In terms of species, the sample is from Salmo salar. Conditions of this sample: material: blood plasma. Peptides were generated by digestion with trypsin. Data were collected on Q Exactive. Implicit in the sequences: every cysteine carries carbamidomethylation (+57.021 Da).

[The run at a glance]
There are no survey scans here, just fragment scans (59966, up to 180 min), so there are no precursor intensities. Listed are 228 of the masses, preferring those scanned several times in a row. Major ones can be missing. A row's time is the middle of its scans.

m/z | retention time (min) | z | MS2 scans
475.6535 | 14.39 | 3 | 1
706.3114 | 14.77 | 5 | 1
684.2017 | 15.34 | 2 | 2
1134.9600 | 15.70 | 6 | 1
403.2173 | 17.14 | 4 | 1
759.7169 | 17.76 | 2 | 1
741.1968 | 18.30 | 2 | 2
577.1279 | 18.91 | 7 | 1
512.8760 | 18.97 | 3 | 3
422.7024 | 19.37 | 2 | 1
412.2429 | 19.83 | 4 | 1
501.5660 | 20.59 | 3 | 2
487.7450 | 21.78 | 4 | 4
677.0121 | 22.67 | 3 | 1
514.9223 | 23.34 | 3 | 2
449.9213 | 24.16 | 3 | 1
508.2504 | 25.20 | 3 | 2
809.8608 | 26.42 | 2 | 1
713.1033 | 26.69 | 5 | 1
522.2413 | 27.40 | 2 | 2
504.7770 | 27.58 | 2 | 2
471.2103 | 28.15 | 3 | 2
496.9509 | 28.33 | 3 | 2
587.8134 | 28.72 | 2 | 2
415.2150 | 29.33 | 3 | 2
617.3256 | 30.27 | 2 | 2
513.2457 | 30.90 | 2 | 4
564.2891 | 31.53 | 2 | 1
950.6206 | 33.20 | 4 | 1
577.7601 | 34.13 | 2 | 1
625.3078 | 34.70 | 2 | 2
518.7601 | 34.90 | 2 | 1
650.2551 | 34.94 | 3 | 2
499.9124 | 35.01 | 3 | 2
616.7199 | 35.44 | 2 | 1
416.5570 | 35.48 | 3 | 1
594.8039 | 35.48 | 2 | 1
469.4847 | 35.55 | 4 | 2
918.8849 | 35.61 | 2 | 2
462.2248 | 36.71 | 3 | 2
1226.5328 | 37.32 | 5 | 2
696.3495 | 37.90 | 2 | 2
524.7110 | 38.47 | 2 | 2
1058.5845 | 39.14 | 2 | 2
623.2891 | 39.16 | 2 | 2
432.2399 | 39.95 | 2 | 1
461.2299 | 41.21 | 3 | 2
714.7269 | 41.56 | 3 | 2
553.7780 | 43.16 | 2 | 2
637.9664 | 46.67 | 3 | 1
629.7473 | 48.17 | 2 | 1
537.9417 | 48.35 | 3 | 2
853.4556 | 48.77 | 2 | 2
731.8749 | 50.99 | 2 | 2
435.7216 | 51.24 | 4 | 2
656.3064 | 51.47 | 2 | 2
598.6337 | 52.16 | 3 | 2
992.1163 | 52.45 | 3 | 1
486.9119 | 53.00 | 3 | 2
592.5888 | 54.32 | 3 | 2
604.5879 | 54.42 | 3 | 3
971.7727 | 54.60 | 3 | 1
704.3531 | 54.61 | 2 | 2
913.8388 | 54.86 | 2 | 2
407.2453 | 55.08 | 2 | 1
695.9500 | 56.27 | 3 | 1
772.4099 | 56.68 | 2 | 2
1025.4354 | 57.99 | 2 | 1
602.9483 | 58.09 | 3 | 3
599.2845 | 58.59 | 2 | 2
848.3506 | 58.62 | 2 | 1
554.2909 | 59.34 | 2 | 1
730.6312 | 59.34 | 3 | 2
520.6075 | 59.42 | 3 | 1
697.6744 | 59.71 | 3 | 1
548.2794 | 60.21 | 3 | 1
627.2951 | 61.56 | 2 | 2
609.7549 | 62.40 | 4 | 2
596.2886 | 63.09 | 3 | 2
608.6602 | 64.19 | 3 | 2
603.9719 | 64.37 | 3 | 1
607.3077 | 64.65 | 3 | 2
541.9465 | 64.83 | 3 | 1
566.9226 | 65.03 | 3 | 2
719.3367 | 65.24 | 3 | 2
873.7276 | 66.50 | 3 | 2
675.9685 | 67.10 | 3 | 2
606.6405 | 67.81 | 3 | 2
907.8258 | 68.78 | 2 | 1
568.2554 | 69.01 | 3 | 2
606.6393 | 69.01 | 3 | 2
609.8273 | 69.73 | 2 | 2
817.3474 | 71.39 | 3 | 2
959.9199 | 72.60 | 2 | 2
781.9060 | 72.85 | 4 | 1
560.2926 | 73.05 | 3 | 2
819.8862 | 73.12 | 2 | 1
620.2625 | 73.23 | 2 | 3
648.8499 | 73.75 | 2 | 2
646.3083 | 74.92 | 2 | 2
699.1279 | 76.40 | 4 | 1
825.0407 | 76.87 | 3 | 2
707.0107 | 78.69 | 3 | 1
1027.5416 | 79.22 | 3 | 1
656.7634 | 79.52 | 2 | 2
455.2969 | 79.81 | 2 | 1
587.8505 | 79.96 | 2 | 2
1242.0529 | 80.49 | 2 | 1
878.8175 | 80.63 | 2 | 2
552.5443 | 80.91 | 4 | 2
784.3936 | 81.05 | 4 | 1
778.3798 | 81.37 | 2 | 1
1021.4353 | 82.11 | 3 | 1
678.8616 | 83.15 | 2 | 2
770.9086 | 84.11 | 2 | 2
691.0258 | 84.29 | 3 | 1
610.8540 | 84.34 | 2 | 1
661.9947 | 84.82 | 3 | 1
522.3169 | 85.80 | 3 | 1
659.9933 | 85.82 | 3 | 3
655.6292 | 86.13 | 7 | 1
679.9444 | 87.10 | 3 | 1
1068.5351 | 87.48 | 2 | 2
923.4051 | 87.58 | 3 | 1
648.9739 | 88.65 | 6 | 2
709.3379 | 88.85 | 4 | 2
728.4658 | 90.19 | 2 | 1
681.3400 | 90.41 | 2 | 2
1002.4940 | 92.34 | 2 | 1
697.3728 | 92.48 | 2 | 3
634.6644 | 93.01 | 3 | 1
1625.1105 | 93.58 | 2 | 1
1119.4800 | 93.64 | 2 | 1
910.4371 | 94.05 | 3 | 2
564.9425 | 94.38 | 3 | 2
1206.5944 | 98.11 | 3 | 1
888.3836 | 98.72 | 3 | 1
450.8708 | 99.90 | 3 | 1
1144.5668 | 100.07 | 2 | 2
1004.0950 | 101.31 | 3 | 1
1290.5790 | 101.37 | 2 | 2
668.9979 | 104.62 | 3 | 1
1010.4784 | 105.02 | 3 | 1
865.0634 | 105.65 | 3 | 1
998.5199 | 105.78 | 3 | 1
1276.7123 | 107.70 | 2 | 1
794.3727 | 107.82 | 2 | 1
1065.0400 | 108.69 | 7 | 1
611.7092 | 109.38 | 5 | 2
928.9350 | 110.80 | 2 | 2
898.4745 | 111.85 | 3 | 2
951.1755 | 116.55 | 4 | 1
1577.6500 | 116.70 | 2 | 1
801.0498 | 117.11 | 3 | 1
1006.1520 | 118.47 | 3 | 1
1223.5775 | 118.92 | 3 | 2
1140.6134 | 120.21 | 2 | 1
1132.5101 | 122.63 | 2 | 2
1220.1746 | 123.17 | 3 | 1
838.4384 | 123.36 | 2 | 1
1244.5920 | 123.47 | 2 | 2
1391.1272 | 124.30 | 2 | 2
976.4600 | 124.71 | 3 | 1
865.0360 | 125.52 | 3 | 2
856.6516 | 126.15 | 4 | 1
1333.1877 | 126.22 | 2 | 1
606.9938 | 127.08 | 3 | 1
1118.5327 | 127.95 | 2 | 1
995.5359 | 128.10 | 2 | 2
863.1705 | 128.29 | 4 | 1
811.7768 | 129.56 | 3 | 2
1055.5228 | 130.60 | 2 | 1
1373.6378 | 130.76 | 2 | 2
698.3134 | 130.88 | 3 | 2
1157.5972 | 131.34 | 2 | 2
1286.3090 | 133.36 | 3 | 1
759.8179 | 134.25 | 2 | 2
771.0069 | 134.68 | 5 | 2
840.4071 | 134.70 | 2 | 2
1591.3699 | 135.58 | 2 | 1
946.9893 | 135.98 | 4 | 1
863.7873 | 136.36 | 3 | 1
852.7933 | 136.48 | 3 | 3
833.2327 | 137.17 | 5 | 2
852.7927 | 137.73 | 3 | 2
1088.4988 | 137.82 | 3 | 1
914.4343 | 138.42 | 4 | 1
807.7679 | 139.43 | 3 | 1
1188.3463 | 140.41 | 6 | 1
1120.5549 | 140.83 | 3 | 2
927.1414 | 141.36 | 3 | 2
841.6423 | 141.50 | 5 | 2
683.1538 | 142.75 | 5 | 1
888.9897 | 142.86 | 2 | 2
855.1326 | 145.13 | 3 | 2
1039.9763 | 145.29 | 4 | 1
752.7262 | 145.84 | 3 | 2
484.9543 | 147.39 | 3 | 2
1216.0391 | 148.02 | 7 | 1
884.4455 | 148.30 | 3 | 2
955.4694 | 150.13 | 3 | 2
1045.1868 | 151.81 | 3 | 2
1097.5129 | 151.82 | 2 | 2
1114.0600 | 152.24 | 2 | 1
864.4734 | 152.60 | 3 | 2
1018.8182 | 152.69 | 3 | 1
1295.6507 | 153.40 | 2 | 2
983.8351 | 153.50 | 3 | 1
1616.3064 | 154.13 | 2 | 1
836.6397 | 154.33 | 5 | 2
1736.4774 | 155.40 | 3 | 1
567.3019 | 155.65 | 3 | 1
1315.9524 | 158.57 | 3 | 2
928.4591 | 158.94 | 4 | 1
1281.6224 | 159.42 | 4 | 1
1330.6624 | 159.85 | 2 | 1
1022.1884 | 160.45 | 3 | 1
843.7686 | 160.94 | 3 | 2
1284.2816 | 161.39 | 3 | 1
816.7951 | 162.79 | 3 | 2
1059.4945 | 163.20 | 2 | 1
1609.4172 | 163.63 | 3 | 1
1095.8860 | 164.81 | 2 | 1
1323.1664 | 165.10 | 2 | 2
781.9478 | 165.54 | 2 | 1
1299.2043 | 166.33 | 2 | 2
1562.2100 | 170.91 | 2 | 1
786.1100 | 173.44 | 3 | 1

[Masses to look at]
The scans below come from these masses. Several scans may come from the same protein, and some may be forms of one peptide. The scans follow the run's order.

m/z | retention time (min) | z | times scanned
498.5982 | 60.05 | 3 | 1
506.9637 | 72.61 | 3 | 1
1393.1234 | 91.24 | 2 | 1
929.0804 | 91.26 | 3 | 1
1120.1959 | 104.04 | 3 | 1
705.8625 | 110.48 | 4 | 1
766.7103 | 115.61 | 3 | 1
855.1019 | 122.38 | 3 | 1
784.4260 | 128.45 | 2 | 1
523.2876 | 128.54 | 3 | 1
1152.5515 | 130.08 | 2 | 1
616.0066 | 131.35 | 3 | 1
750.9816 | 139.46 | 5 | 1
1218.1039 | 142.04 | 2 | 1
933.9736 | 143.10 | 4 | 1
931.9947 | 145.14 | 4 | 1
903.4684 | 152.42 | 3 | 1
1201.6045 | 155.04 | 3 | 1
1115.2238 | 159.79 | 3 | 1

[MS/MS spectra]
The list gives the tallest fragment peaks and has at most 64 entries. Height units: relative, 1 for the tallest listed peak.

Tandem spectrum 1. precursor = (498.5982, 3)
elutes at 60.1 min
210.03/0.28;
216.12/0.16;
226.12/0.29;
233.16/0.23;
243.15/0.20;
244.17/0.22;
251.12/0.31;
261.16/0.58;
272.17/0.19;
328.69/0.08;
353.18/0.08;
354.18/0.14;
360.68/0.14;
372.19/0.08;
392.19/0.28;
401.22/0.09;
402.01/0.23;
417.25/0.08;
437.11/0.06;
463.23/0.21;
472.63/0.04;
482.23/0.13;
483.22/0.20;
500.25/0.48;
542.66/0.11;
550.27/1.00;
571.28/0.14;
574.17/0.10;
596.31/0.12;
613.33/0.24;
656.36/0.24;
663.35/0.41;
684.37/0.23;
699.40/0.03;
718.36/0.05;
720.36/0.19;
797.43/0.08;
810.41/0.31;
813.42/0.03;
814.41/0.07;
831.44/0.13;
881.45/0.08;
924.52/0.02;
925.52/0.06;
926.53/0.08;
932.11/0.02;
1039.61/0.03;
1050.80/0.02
Interpreted peaks: 261.16 y2 +NK, 392.19 y3 +M, 550.27 y5 +SA, 663.35 y6 +I, 810.41 y7 +F, 881.45 y8 +A, 243.15 b2 +NK, 372.19 b3 +E, 500.25 b4 +Q, 613.33 b5 +I, 684.37 b6 +A, 831.44 b7 +F, 226.12 b2-17, 354.18 b3-18, 483.22 b4-17, 596.31 b5-17, 813.42 b7-18, 814.41 b7-17
Proposed sequence: NKEQIAFISAMNK (99%)

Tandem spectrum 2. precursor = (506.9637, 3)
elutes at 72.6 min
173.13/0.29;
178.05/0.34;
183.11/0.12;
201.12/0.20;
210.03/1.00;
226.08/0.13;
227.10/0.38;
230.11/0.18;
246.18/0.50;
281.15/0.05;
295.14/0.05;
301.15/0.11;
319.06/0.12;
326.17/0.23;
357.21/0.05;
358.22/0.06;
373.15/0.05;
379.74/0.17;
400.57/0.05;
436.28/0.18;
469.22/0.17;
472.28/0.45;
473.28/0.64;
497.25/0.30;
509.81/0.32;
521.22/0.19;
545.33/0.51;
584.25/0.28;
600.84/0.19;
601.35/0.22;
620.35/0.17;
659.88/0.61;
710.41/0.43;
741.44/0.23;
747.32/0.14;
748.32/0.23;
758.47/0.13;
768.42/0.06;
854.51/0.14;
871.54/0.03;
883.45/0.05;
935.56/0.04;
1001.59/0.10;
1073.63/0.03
Interpreted peaks: 758.47 y7, 379.74 y7^2, 871.54 y8 +I, 436.28 y8^2, 509.81 y9^2 +F, 545.33 y10^2 +A, 659.88 y12^2 +TQ, 710.41 y13^2 +T, 201.12 b2 +VT, 741.44 y7-17, 854.51 y8-17, 1001.59 y9-17, 600.84 y11-17^2, 183.11 b2-18, 173.13 a2, 301.15 TQA internal, 601.35 y11-17^2 M+1
Proposed sequence: VTTQAFIGLSGLRR (90%)

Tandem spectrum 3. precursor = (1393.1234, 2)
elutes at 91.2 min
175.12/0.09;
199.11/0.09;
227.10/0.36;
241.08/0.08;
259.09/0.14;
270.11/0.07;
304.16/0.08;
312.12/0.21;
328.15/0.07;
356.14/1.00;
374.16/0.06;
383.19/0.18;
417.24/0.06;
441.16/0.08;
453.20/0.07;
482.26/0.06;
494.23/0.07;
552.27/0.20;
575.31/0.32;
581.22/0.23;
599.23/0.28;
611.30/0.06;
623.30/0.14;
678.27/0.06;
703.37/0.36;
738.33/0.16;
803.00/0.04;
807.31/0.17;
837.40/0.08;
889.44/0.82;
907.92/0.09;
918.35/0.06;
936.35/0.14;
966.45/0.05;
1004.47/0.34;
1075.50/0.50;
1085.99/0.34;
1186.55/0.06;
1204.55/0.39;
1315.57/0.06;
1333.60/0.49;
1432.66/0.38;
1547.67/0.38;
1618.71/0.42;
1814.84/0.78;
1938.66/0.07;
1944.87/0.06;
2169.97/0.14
Interpreted peaks: 175.12 y1 +R, 304.16 y2 +E, 417.24 y3 +L, 575.31 y5 +GT, 703.37 y6 +Q, 889.44 y8 +GE, 1004.47 y9 +D, 1075.50 y10 +A, 1204.55 y11 +E, 1333.60 y12 +E, 1432.66 y13 +V, 1547.67 y14 +D, 1618.71 y15 +A, 1814.84 y17 +PV, 907.92 y17^2, 2169.97 y20 +PEE, 1186.55 y11-18, 1315.57 y12-18, 312.12 b3-17, 441.16 b4-17, 599.23 b6-17, 199.11 TP internal, 227.10 PE internal, 241.08 EE-18 internal, 259.09 EE internal, 328.15 TPE internal, 356.14 PEE internal, 383.19 PVAD internal, 453.20 PEEP internal, 482.26 PVADV internal, 552.27 PEEPV internal, 611.30 PVADVE internal, 623.30 PEEPVA internal
Proposed sequence: QAEEGTPEEPVADVEEADGEQGTLER (99%)

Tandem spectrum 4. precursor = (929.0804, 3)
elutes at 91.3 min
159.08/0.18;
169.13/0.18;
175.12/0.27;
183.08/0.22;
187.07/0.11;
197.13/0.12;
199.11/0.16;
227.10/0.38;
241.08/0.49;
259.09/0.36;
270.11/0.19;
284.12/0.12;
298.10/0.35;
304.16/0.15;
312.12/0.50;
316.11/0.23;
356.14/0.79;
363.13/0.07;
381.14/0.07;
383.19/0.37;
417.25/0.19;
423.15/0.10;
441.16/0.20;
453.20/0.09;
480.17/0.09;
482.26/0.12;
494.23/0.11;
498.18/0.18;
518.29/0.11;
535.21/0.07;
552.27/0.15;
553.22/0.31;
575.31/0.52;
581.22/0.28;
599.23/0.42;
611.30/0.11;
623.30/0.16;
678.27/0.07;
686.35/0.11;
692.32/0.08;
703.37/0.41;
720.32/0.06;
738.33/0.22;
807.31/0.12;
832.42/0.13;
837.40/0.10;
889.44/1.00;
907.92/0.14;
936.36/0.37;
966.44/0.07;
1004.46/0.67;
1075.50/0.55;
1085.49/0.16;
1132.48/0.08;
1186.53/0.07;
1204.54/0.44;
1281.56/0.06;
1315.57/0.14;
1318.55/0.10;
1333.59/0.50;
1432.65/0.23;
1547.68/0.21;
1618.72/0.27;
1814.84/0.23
Same neutral mass as scan 3, at another charge and at about the same time. Recurring here: that scan's y10, y11, y12, y13, y14, y15, y17 and y17^2.
Interpreted peaks: 175.12 y1 +R, 304.16 y2 +E, 417.25 y3 +L, 518.29 y4 +T, 575.31 y5 +G, 703.37 y6 +Q, 832.42 y7 +E, 889.44 y8 +G, 1004.46 y9 +D, 1075.50 y10 +A, 1204.54 y11 +E, 1333.59 y12 +E, 1432.65 y13 +V, 1547.68 y14 +D, 1618.72 y15 +A, 1814.84 y17 +PV, 907.92 y17^2, 1085.49 y20^2 +PEE, 686.35 y6-17, 494.23 y9-17^2, 1186.53 y11-18, 1315.57 y12-18, 183.08 b2-17, 312.12 b3-17, 441.16 b4-17, 498.18 b5-17, 599.23 b6-17, 159.08 GT internal, 169.13 PV-28 internal, 187.07 EG internal, 197.13 PV internal, 199.11 TP internal, 227.10 PE internal, 241.08 EE-18 internal, 259.09 EE internal, 298.10 EEG-18 internal, 316.11 EEG internal, 356.14 PEE internal, 383.19 PVAD internal, 453.20 PEEP internal, 482.26 PVADV internal, 552.27 PEEPV internal, 611.30 PVADVE internal, 623.30 PEEPVA internal
Proposed sequence: QAEEGTPEEPVADVEEADGEQGTLER (99%)

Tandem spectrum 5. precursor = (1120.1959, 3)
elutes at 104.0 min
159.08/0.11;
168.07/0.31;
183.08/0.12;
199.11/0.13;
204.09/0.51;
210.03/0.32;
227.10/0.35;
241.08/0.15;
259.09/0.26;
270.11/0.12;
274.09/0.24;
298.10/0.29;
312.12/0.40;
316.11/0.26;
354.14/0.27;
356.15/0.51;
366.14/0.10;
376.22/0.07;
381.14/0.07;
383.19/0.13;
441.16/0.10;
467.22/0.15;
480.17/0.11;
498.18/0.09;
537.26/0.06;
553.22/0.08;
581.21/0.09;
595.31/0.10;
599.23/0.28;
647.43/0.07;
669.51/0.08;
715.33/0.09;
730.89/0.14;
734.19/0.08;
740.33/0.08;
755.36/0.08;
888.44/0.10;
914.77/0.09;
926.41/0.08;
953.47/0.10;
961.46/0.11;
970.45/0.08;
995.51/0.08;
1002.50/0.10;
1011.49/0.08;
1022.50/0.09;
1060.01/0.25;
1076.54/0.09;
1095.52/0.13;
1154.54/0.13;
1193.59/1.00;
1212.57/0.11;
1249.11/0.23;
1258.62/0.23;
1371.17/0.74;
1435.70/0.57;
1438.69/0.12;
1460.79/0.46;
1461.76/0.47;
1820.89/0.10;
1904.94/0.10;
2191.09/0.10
Interpreted peaks: 376.22 y4, 1460.79 y14, 730.89 y14^2, 888.44 y17^2 +EAD, 1904.94 y18 +E, 1002.50 y19^2 +V, 1060.01 y20^2 +D, 1095.52 y21^2 +A, 1193.59 y23^2 +PV, 1371.17 y26^2 +PEE, 1249.11 y24-18^2, 183.08 b2-17, 312.12 b3-17, 441.16 b4-17, 498.18 b5-17, 599.23 b6-17, 356.15 PEE internal, 383.19 PVAD internal
Proposed sequence: QAEEGTPEEPVADVEEADGEQGTLERLTSAAK picked at isotope +2 (80%) / Q[Deamidated]AEEGTPEEPVADVEEADGEQGTLERLTSAAK picked at isotope +1 (10%)

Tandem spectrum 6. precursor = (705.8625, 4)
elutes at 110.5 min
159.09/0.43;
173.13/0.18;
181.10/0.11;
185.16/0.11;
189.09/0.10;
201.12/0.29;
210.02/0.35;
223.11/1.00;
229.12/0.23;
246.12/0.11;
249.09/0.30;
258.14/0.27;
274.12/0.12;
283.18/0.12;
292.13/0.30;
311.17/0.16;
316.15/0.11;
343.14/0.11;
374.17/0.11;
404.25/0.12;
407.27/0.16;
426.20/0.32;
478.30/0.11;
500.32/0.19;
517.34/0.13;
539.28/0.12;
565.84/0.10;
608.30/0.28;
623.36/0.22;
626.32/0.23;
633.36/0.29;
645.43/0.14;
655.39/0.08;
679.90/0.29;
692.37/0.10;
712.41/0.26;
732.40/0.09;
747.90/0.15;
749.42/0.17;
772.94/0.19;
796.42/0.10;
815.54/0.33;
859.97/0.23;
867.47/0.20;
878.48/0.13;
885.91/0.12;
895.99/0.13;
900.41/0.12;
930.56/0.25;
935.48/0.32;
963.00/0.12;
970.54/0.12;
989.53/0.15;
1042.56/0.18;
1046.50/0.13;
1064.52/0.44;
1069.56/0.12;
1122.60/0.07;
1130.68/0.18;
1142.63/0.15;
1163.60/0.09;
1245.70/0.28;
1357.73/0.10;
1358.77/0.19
Interpreted peaks: 404.25 y3 +KEK, 517.34 y4 +L, 645.43 y5 +K, 815.54 y7 +GL, 930.56 y8 +D, 1130.68 y10 +SI, 565.84 y10^2, 1245.70 y11 +D, 623.36 y11^2, 1358.77 y12 +L, 679.90 y12^2, 772.94 y13^2 +W, 859.97 y15^2 +SS, 989.53 y18^2 +STA, 258.14 y2-18, 223.11 a2, 316.15 LDS internal, 159.09 W immonium
Proposed sequence: SYYQTSISTASSWLDSIDGLKLKEK (90%)

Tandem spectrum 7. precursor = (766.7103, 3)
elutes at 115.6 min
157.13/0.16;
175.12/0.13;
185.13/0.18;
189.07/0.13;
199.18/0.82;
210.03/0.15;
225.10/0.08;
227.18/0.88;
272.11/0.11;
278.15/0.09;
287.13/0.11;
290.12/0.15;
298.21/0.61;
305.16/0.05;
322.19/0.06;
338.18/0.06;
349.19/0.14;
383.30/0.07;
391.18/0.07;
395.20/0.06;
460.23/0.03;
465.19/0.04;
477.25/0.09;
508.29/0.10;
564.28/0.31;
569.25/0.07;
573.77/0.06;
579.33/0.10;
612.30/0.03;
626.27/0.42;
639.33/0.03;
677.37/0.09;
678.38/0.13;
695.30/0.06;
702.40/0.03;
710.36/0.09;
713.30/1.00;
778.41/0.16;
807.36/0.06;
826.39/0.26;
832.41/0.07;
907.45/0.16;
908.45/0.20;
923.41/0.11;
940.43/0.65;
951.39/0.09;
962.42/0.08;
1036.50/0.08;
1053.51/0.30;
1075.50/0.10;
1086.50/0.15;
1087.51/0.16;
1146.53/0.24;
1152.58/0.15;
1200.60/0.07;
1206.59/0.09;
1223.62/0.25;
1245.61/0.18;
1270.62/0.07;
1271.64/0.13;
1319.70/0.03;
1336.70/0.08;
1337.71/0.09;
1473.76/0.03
Interpreted peaks: 175.12 y1 +R, 322.19 y2 +F, 569.25 y4 +SC, 626.27 y5 +G, 713.30 y6 +S, 826.39 y7 +L, 940.43 y8 +N, 1053.51 y9 +I, 1152.58 y10 +V, 1223.62 y11 +A, 1336.70 y12 +L, 1473.76 y13 +H, 189.07 b2 +MG, 290.12 b3 +T, 962.42 b9, 1075.50 b10 +L, 1146.53 b11 +A, 573.77 b11^2, 1245.61 b12 +V, 305.16 y2-17, 465.19 y3-17, 695.30 y6-18, 923.41 y8-17, 1206.59 y11-17, 272.11 b3-18, 807.36 b8-18, 157.13 LA-28 internal, 185.13 LA internal, 225.10 SH internal, 338.18 LSH internal, 395.20 GLSH internal, 1337.71 y12 M+1
Proposed sequence: MGTFMGLSHLAVINLSGSCFR (99%)

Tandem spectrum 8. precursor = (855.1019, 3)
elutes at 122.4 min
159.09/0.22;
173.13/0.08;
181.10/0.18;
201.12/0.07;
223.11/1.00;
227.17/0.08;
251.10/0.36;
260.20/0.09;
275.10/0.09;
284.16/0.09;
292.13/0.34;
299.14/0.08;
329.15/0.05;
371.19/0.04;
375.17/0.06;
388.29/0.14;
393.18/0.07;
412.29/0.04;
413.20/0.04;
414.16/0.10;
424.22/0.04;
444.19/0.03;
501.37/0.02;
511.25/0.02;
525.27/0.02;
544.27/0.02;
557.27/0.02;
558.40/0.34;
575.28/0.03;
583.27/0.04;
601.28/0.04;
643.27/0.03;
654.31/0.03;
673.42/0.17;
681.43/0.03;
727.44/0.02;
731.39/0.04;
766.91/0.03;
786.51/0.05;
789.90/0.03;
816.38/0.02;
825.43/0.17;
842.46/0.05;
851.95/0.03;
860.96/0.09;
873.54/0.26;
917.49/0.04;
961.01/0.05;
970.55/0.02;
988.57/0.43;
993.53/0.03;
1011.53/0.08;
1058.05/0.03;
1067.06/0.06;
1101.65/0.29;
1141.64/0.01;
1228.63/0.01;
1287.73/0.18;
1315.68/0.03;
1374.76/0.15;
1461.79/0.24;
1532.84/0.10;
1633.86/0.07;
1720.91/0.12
Against scan 6, the neutral mass is about 257.14 Da lighter. Moved by the same mass: scan 6's y4 to 260.20 (y2 here), y5 to 388.29 (y3 here), y7 to 558.40 (y5 here), y8 to 673.42 (y6 here), y10 to 873.54 (y8 here).
Interpreted peaks: 260.20 y2 +LK, 388.29 y3 +K, 501.37 y4 +L, 558.40 y5 +G, 673.42 y6 +D, 786.51 y7 +I, 873.54 y8 +S, 988.57 y9 +D, 1101.65 y10 +L, 1287.73 y11 +W, 1374.76 y12 +S, 1461.79 y13 +S, 731.39 y13^2, 1532.84 y14 +A, 766.91 y14^2, 1633.86 y15 +T, 1720.91 y16 +S, 860.96 y16^2, 917.49 y17^2 +I, 961.01 y18^2 +S, 1011.53 y19^2 +T, 251.10 b2 +SY, 414.16 b3 +Y, 643.27 b5 +QT, 970.55 y9-18, 851.95 y16-18^2, 1067.06 y20-17^2, 223.11 a2, 173.13 SI-28 internal, 201.12 SI internal, 292.13 YQ internal, 375.17 YQT-18 internal, 393.18 YQT internal, 412.29 GLKL internal, 159.09 W immonium
Proposed sequence: SYYQTSISTASSWLDSIDGLKLK (99%)

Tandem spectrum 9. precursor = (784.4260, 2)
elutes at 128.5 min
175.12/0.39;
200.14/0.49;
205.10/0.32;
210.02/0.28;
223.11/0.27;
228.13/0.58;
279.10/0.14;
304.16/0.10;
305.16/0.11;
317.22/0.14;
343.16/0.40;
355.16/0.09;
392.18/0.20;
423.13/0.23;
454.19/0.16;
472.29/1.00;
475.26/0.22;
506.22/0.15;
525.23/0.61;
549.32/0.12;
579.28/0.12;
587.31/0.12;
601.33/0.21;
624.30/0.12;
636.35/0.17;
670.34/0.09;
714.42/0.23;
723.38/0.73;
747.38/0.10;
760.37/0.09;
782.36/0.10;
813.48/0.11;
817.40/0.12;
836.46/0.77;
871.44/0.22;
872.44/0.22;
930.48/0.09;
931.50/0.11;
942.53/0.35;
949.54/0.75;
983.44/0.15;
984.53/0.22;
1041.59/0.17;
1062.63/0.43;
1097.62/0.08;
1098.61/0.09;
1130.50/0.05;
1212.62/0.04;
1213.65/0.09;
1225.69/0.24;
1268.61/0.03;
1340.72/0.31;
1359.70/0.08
Interpreted peaks: 175.12 y1 +R, 549.32 y4 +NLF, 723.38 y6 +SS, 836.46 y7 +L, 949.54 y8 +L, 1062.63 y9 +L, 1225.69 y10 +Y, 1340.72 y11 +D, 228.13 b2 +NL, 343.16 b3 +D, 506.22 b4 +Y, 305.16 y2-17, 200.14 a2, 279.10 DY internal, 392.18 LDY internal
Proposed sequence: NLDYLLLSSNLFR (99%)

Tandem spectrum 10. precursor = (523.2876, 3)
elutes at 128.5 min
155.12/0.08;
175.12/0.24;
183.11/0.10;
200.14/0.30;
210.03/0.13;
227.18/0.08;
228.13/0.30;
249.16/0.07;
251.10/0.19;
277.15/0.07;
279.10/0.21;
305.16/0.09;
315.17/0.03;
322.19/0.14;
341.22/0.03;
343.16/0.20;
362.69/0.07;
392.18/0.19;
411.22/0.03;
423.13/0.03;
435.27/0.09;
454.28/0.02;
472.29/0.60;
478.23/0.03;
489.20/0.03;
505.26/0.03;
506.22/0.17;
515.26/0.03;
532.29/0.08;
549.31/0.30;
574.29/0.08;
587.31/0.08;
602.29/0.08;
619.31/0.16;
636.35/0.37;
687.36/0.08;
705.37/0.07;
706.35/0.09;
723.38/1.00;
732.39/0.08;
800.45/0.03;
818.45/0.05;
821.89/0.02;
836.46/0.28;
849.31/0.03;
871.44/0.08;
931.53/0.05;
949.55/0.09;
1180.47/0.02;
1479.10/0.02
The same neutral mass as scan 9, in a different charge state and at about the same time. The peaks in common include scan 9's b2, b3, b4, y1, y4, y6, y7 and y8.
Interpreted peaks: 175.12 y1 +R, 322.19 y2 +F, 435.27 y3 +L, 549.31 y4 +N, 636.35 y5 +S, 723.38 y6 +S, 836.46 y7 +L, 949.55 y8 +L, 228.13 b2 +NL, 343.16 b3 +D, 506.22 b4 +Y, 619.31 b5 +L, 732.39 b6 +L, 305.16 y2-17, 532.29 y4-17, 705.37 y6-18, 706.35 y6-17, 818.45 y7-18, 931.53 y8-18, 489.20 b4-17, 200.14 a2, 315.17 a3, 478.23 a4, 227.18 LL internal, 249.16 YL-28 internal, 251.10 DY-28 internal, 277.15 YL internal, 279.10 DY internal, 392.18 LDY internal, 505.26 LDYL internal
Proposed sequence: NLDYLLLSSNLFR (99%)

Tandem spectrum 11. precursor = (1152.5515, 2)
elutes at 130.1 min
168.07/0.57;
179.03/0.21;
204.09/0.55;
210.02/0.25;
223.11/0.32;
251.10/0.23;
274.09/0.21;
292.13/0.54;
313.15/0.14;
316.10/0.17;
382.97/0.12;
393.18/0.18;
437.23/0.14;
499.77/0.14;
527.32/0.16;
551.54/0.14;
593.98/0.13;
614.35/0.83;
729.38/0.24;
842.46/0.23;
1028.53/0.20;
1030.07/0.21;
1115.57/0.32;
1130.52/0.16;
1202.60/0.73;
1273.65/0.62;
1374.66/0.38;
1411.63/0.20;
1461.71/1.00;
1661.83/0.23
Compared with scan 8, this peptide measures about 259.20 Da lighter. Shared peaks include scan 8's b2. Shifted by that mass: scan 8's y7 to 527.32 (y5 here), y8 to 614.35 (y6 here), y9 to 729.38 (y7 here), y10 to 842.46 (y8 here), y11 to 1028.53 (y9 here).
Interpreted peaks: 527.32 y5, 614.35 y6 +S, 729.38 y7 +D, 842.46 y8 +L, 1028.53 y9 +W, 1115.57 y10 +S, 1202.60 y11 +S, 1273.65 y12 +A, 1461.71 y14 +ST, 1661.83 y16 +SI, 251.10 b2 +SY, 223.11 a2, 292.13 YQ internal, 393.18 YQT internal
Proposed sequence: SYYQTSISTASSWLDSID[Dehydrated]GLK (85%) / other (15%)

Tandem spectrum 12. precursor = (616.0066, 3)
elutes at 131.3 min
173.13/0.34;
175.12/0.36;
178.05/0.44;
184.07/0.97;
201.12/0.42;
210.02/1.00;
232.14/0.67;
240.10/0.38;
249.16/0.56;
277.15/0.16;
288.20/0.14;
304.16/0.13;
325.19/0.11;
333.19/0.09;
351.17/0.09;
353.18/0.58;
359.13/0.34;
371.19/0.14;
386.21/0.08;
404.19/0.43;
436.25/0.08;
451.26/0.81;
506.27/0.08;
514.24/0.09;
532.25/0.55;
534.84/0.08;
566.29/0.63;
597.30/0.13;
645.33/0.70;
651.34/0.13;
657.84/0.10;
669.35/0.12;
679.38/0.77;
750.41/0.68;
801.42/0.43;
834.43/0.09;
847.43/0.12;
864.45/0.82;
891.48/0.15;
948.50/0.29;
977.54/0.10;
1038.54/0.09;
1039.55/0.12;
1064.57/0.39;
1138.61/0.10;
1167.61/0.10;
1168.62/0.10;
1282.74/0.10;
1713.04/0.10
Interpreted peaks: 175.12 y1 +R, 288.20 y2 +L, 451.26 y3 +Y, 566.29 y4 +D, 679.38 y5 +L, 750.41 y6 +A, 864.45 y7 +N, 977.54 y8 +L, 1064.57 y9 +S, 371.19 b3 +EQL, 669.35 b6 +LQG, 847.43 y7-17, 240.10 b2-18, 353.18 b3-18, 651.34 b6-18, 173.13 LS-28 internal, 201.12 LS internal, 249.16 YL-28 internal, 277.15 YL internal
Proposed sequence: EQLLQGLSLNALDYLR (99%)

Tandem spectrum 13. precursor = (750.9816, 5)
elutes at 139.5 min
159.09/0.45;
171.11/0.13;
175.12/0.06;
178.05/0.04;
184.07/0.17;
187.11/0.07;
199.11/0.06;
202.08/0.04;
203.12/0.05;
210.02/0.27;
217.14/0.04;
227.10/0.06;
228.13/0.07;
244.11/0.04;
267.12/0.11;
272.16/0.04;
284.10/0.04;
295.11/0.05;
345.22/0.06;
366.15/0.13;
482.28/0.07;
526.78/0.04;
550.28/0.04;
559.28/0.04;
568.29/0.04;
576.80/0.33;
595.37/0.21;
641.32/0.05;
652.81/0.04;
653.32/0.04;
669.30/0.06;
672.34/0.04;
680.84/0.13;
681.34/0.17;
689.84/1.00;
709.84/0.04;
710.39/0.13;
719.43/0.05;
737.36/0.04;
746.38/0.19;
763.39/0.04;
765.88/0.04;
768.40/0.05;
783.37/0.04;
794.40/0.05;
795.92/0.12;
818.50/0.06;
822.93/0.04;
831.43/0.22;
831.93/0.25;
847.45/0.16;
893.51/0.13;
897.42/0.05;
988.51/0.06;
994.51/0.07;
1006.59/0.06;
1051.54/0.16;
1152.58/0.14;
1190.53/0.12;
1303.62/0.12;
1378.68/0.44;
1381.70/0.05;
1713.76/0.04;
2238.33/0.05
Interpreted peaks: 175.12 y1 +R, 345.22 y3 +GL, 482.28 y4 +H, 595.37 y5 +L, 710.39 y6 +D, 847.45 y7 +H, 994.51 y8 +F, 1051.54 y9 +G, 1152.58 y10 +T, 576.80 y10^2, 641.32 y11^2 +E, 1378.68 y12 +P, 689.84 y12^2, 746.38 y13^2 +L, 795.92 y14^2 +V, 831.43 y15^2 +A, 988.51 y18^2 +NSL, 295.11 b2 +M[Oxidation]F, 366.15 b3 +A, 1190.53 b10, 1303.62 b11 +L, 765.88 b13^2 +NL, 794.40 b14^2 +G, 568.29 y10-17^2, 680.84 y12-18^2, 681.34 y12-17^2, 822.93 y15-17^2, 267.12 a2, 171.11 GL internal, 184.07 NS-18 internal, 199.11 PE-28 internal, 202.08 NS internal, 227.10 PE internal, 228.13 LN internal, 244.11 GW internal, 272.16 SLA internal, 669.30 PETGFH internal, 159.09 W immonium, 831.93 y15^2 M+1
Proposed sequence: M[Oxidation]FAGLSHMWLLNLGWNSLAVLPETGFHDLHGLR picked at isotope +2 (70%) / M[Oxidation]FAGLSHMWLLN[Deamidated]LGWNSLAVLPETGFHDLHGLR picked at isotope +1 (15%) / M[Oxidation]FAGLSHMWLLNLGWN[Deamidated]SLAVLPETGFHDLHGLR picked at isotope +1 (15%)

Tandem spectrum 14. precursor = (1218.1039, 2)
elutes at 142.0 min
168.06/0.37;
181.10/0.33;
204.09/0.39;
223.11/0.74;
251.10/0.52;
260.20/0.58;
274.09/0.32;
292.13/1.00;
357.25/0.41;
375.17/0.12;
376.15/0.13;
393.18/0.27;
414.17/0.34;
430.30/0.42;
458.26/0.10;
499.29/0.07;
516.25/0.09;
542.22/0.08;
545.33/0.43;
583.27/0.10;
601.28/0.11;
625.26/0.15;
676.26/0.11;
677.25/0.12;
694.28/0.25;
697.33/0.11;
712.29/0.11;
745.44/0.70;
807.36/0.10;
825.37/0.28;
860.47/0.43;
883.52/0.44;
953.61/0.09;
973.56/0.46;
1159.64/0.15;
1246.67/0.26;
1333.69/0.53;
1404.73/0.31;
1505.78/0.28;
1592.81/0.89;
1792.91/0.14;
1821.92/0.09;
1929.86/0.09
Against scan 8, this peptide measures about 128.09 Da lighter. Recurring here: scan 8's b2 and b3. Shifted by that mass: scan 8's y3 to 260.20 (y2 here), y5 to 430.30 (y4 here), y6 to 545.33 (y5 here), y8 to 745.44 (y7 here), y9 to 860.47 (y8 here).
Interpreted peaks: 260.20 y2 +KL, 430.30 y4 +GL, 545.33 y5 +D, 745.44 y7 +SI, 860.47 y8 +D, 973.56 y9 +L, 1159.64 y10 +W, 1246.67 y11 +S, 1333.69 y12 +S, 1404.73 y13 +A, 1505.78 y14 +T, 1592.81 y15 +S, 1792.91 y17 +SI, 251.10 b2 +SY, 414.17 b3 +Y, 542.22 b4 +Q, 625.26 b5-18, 712.29 b6-18, 825.37 b7-18, 223.11 a2, 292.13 YQ internal, 375.17 YQT-18 internal, 393.18 YQT internal
Proposed sequence: SYYQTSISTASSWLDSIDGLKL (99%)

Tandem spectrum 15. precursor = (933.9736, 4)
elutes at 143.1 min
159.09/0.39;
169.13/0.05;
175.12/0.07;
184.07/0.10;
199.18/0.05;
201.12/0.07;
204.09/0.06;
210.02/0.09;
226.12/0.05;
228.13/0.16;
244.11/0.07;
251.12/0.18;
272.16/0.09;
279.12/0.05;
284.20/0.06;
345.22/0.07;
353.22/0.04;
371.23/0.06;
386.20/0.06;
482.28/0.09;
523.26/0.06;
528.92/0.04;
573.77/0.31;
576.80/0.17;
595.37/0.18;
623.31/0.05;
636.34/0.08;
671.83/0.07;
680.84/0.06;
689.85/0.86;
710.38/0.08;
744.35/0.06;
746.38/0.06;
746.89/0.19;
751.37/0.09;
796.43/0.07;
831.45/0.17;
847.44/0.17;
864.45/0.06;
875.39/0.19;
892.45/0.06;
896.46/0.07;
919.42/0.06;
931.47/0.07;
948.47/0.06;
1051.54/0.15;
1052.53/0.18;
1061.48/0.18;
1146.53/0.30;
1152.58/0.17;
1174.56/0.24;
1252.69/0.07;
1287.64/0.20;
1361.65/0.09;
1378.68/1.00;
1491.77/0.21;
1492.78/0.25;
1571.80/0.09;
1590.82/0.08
Interpreted peaks: 175.12 y1 +R, 345.22 y3 +GL, 482.28 y4 +H, 595.37 y5 +L, 710.38 y6 +D, 847.44 y7 +H, 1051.54 y9 +GF, 1152.58 y10 +T, 576.80 y10^2, 1378.68 y12 +PE, 689.85 y12^2, 1491.77 y13 +L, 746.38 y13^2, 1590.82 y14 +V, 831.45 y15^2 +A, 864.45 y31^4, 279.12 b2 +MF, 744.35 b7, 875.39 b8 +M, 1061.48 b9 +W, 1174.56 b10 +L, 1287.64 b11 +L, 1571.80 b14 +NLG, 1361.65 y12-17, 680.84 y12-18^2, 251.12 a2, 201.12 LS internal, 228.13 LN internal, 244.11 GW internal, 272.16 SLA internal, 284.20 LAV internal, 371.23 SLAV internal, 386.20 NSLA internal, 159.09 W immonium, 1492.78 y13 M+1
Proposed sequence: MFAGLSHMWLLNLGWNSLAVLPETGFHDLHGLR (90%)

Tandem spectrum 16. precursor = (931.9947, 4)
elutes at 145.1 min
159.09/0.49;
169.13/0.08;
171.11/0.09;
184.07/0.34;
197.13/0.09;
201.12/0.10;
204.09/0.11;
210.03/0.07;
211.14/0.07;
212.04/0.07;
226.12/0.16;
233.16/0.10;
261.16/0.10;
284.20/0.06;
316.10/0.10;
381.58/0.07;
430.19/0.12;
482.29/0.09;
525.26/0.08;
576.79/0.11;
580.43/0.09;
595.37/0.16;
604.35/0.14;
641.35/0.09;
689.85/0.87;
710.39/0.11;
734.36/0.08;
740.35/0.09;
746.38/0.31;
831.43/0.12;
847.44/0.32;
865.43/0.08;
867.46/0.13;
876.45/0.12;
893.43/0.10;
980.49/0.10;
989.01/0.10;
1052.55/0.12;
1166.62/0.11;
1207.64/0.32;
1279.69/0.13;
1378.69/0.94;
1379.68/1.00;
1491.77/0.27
Interpreted peaks: 482.29 y4, 595.37 y5 +L, 710.39 y6 +D, 847.44 y7 +H, 576.79 y10^2 +TGF, 1378.69 y12 +PE, 689.85 y12^2, 1491.77 y13 +L, 746.38 y13^2, 831.43 y15^2 +AV, 261.16 b2 +LF, 867.46 b8, 1166.62 b10 +WL, 1279.69 b11 +L, 233.16 a2, 171.11 GL internal, 201.12 SL internal, 211.14 LP internal, 284.20 LAV internal, 159.09 W immonium, 1379.68 y12 M+1
Proposed sequence: LFAGLPHMWLLNLGWNSLAVLPETGFHDLHGLR (90%)

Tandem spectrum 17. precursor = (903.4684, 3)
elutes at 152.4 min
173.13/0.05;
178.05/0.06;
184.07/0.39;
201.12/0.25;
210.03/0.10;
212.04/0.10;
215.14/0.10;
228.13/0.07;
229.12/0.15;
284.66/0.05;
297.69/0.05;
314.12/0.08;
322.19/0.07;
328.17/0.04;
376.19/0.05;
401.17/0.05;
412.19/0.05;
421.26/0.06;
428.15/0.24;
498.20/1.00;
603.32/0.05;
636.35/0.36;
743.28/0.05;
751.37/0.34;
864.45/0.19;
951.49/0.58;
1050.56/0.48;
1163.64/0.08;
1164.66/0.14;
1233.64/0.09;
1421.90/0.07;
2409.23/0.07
Interpreted peaks: 322.19 y2 +FR, 421.26 y3 +V, 636.35 y5 +SQ, 751.37 y6 +D, 376.19 y6^2, 864.45 y7 +L, 951.49 y8 +S, 1050.56 y9 +V, 1163.64 y10 +L, 229.12 b2 +DL, 412.19 b4-18, 201.12 a2, 228.13 NL internal
Proposed sequence: DLSNLDFLNLQSGQLVSLDSQVFR (90%)

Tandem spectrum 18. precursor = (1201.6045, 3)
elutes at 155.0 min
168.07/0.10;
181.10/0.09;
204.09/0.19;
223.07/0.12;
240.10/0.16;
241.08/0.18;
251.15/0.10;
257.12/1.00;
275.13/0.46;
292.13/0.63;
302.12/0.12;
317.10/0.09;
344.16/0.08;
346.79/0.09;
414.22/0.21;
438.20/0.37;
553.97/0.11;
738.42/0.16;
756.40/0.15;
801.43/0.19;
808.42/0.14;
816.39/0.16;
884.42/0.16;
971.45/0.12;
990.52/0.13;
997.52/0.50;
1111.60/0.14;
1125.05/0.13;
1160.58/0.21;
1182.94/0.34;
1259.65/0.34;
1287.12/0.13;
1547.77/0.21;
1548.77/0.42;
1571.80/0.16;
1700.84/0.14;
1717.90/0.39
Interpreted peaks: 275.13 y2 +QQ, 438.20 y3 +Y, 801.43 y6 +HIL, 1547.77 y12, 1717.90 y14 +GI, 1160.58 b11, 1259.65 b12 +V, 1548.77 b15 +AAM[Oxidation], 257.12 y2-18, 738.42 b7-18, 292.13 YAG internal, 414.22 YHI internal
Proposed sequence: EKATNVLSDTTVAAM[Oxidation]TYAGILQDQVYHILYQQ picked at isotope +2 (90%)

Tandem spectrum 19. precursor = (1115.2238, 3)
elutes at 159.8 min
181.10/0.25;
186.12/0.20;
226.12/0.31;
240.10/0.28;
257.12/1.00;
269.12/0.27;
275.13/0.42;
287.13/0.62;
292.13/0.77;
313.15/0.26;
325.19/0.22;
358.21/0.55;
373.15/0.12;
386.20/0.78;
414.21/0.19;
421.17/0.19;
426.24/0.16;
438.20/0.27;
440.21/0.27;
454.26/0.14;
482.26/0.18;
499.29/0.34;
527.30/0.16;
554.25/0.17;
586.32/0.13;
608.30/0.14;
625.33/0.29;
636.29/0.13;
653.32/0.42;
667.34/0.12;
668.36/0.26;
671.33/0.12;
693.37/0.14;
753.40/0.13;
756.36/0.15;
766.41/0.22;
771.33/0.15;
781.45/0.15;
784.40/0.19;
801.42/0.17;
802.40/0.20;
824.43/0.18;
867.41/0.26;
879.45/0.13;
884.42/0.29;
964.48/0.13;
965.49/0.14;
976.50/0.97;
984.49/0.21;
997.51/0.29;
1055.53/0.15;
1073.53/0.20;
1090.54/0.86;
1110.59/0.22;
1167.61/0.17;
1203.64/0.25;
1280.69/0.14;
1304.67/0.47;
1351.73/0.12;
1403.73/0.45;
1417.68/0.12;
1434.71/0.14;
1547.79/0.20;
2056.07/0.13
Interpreted peaks: 275.13 y2 +QQ, 438.20 y3 +Y, 801.42 y6 +HIL, 964.48 y7 +Y, 1434.71 y11, 1547.79 y12 +L, 976.50 y16^2, 287.13 b3 +ATN, 386.20 b4 +V, 499.29 b5 +L, 586.32 b6 +S, 802.40 b8 +DT, 1073.53 b11 +TVA, 257.12 y2-18, 421.17 y3-17, 784.40 y6-17, 1417.68 y11-17, 269.12 b3-18, 482.26 b5-17, 984.49 b10-18, 1055.53 b11-18, 358.21 a4, 292.13 YAG internal, 414.21 YHI internal, 527.30 YHIL internal, 965.49 y7 M+1
Proposed sequence: ATNVLSDTTVAAM[Oxidation]TYAGILQDQVYHILYQQ (90%)

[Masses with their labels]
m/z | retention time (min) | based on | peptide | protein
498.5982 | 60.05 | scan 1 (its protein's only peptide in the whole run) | NKEQIAFISAMNK | Complement C1q-like protein 2 (A0A1S3LFG7) (rests on one peptide)
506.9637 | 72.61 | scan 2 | VTTQAFIGLSGLRR | Insulin-like growth factor-binding protein complex acid labile subunit (A0A1S3S5X3)
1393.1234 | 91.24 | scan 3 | QAEEGTPEEPVADVEEADGEQGTLER | Apolipoprotein C-II (A0A1S3RXS9)
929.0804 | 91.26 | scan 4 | QAEEGTPEEPVADVEEADGEQGTLER | Apolipoprotein C-II (A0A1S3RXS9)
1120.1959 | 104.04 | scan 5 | QAEEGTPEEPVADVEEADGEQGTLERLTSAAK picked at isotope +2 (uncertain) | Apolipoprotein C-II (A0A1S3RXS9)
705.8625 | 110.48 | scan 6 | SYYQTSISTASSWLDSIDGLKLKEK | Apolipoprotein C-II (A0A1S3RXS9)
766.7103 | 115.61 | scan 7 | MGTFMGLSHLAVINLSGSCFR | Insulin-like growth factor-binding protein complex acid labile subunit (A0A1S3S5X3)
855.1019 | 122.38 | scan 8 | SYYQTSISTASSWLDSIDGLKLK | Apolipoprotein C-II (A0A1S3RXS9)
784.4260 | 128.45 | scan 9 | NLDYLLLSSNLFR | Insulin-like growth factor-binding protein complex acid labile subunit (A0A1S3S5X3)
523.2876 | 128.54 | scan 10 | NLDYLLLSSNLFR | Insulin-like growth factor-binding protein complex acid labile subunit (A0A1S3S5X3)
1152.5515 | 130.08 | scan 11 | SYYQTSISTASSWLDSID[Dehydrated]GLK | Apolipoprotein C-II (A0A1S3RXS9)
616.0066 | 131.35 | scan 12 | EQLLQGLSLNALDYLR | serpina10a
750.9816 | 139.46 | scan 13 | M[Oxidation]FAGLSHMWLLNLGWNSLAVLPETGFHDLHGLR picked at isotope +2 (uncertain) | a variant or close relative of Insulin-like growth factor-binding protein complex acid labile subunit (A0A1S3S5X3)
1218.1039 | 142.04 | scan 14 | SYYQTSISTASSWLDSIDGLKL | Apolipoprotein C-II (A0A1S3RXS9)
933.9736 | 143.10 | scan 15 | MFAGLSHMWLLNLGWNSLAVLPETGFHDLHGLR | a variant or close relative of Insulin-like growth factor-binding protein complex acid labile subunit (A0A1S3S5X3)
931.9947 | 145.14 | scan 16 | LFAGLPHMWLLNLGWNSLAVLPETGFHDLHGLR | Insulin-like growth factor-binding protein complex acid labile subunit (A0A1S3S5X3)
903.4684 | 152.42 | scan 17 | DLSNLDFLNLQSGQLVSLDSQVFR | Insulin-like growth factor-binding protein complex acid labile subunit (A0A1S3S5X3)
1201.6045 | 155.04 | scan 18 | EKATNVLSDTTVAAM[Oxidation]TYAGILQDQVYHILYQQ picked at isotope +2 | Apolipoprotein C-II (A0A1S3RXS9)
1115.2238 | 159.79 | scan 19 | ATNVLSDTTVAAM[Oxidation]TYAGILQDQVYHILYQQ | Apolipoprotein C-II (A0A1S3RXS9)

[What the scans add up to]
- Scans 2, 7, 9, 10, 13, 15, 16 and 17: 6 peptides of Insulin-like growth factor-binding protein complex acid labile subunit (LOC106607361, A0A1S3S5X3) or of its close relatives.
- Scans 3, 4, 5, 6, 8, 11, 14, 18 and 19: 8 peptides of Apolipoprotein C-II (LOC106605686, A0A1S3RXS9). These scans cover residues 95-181 of its 181 residues.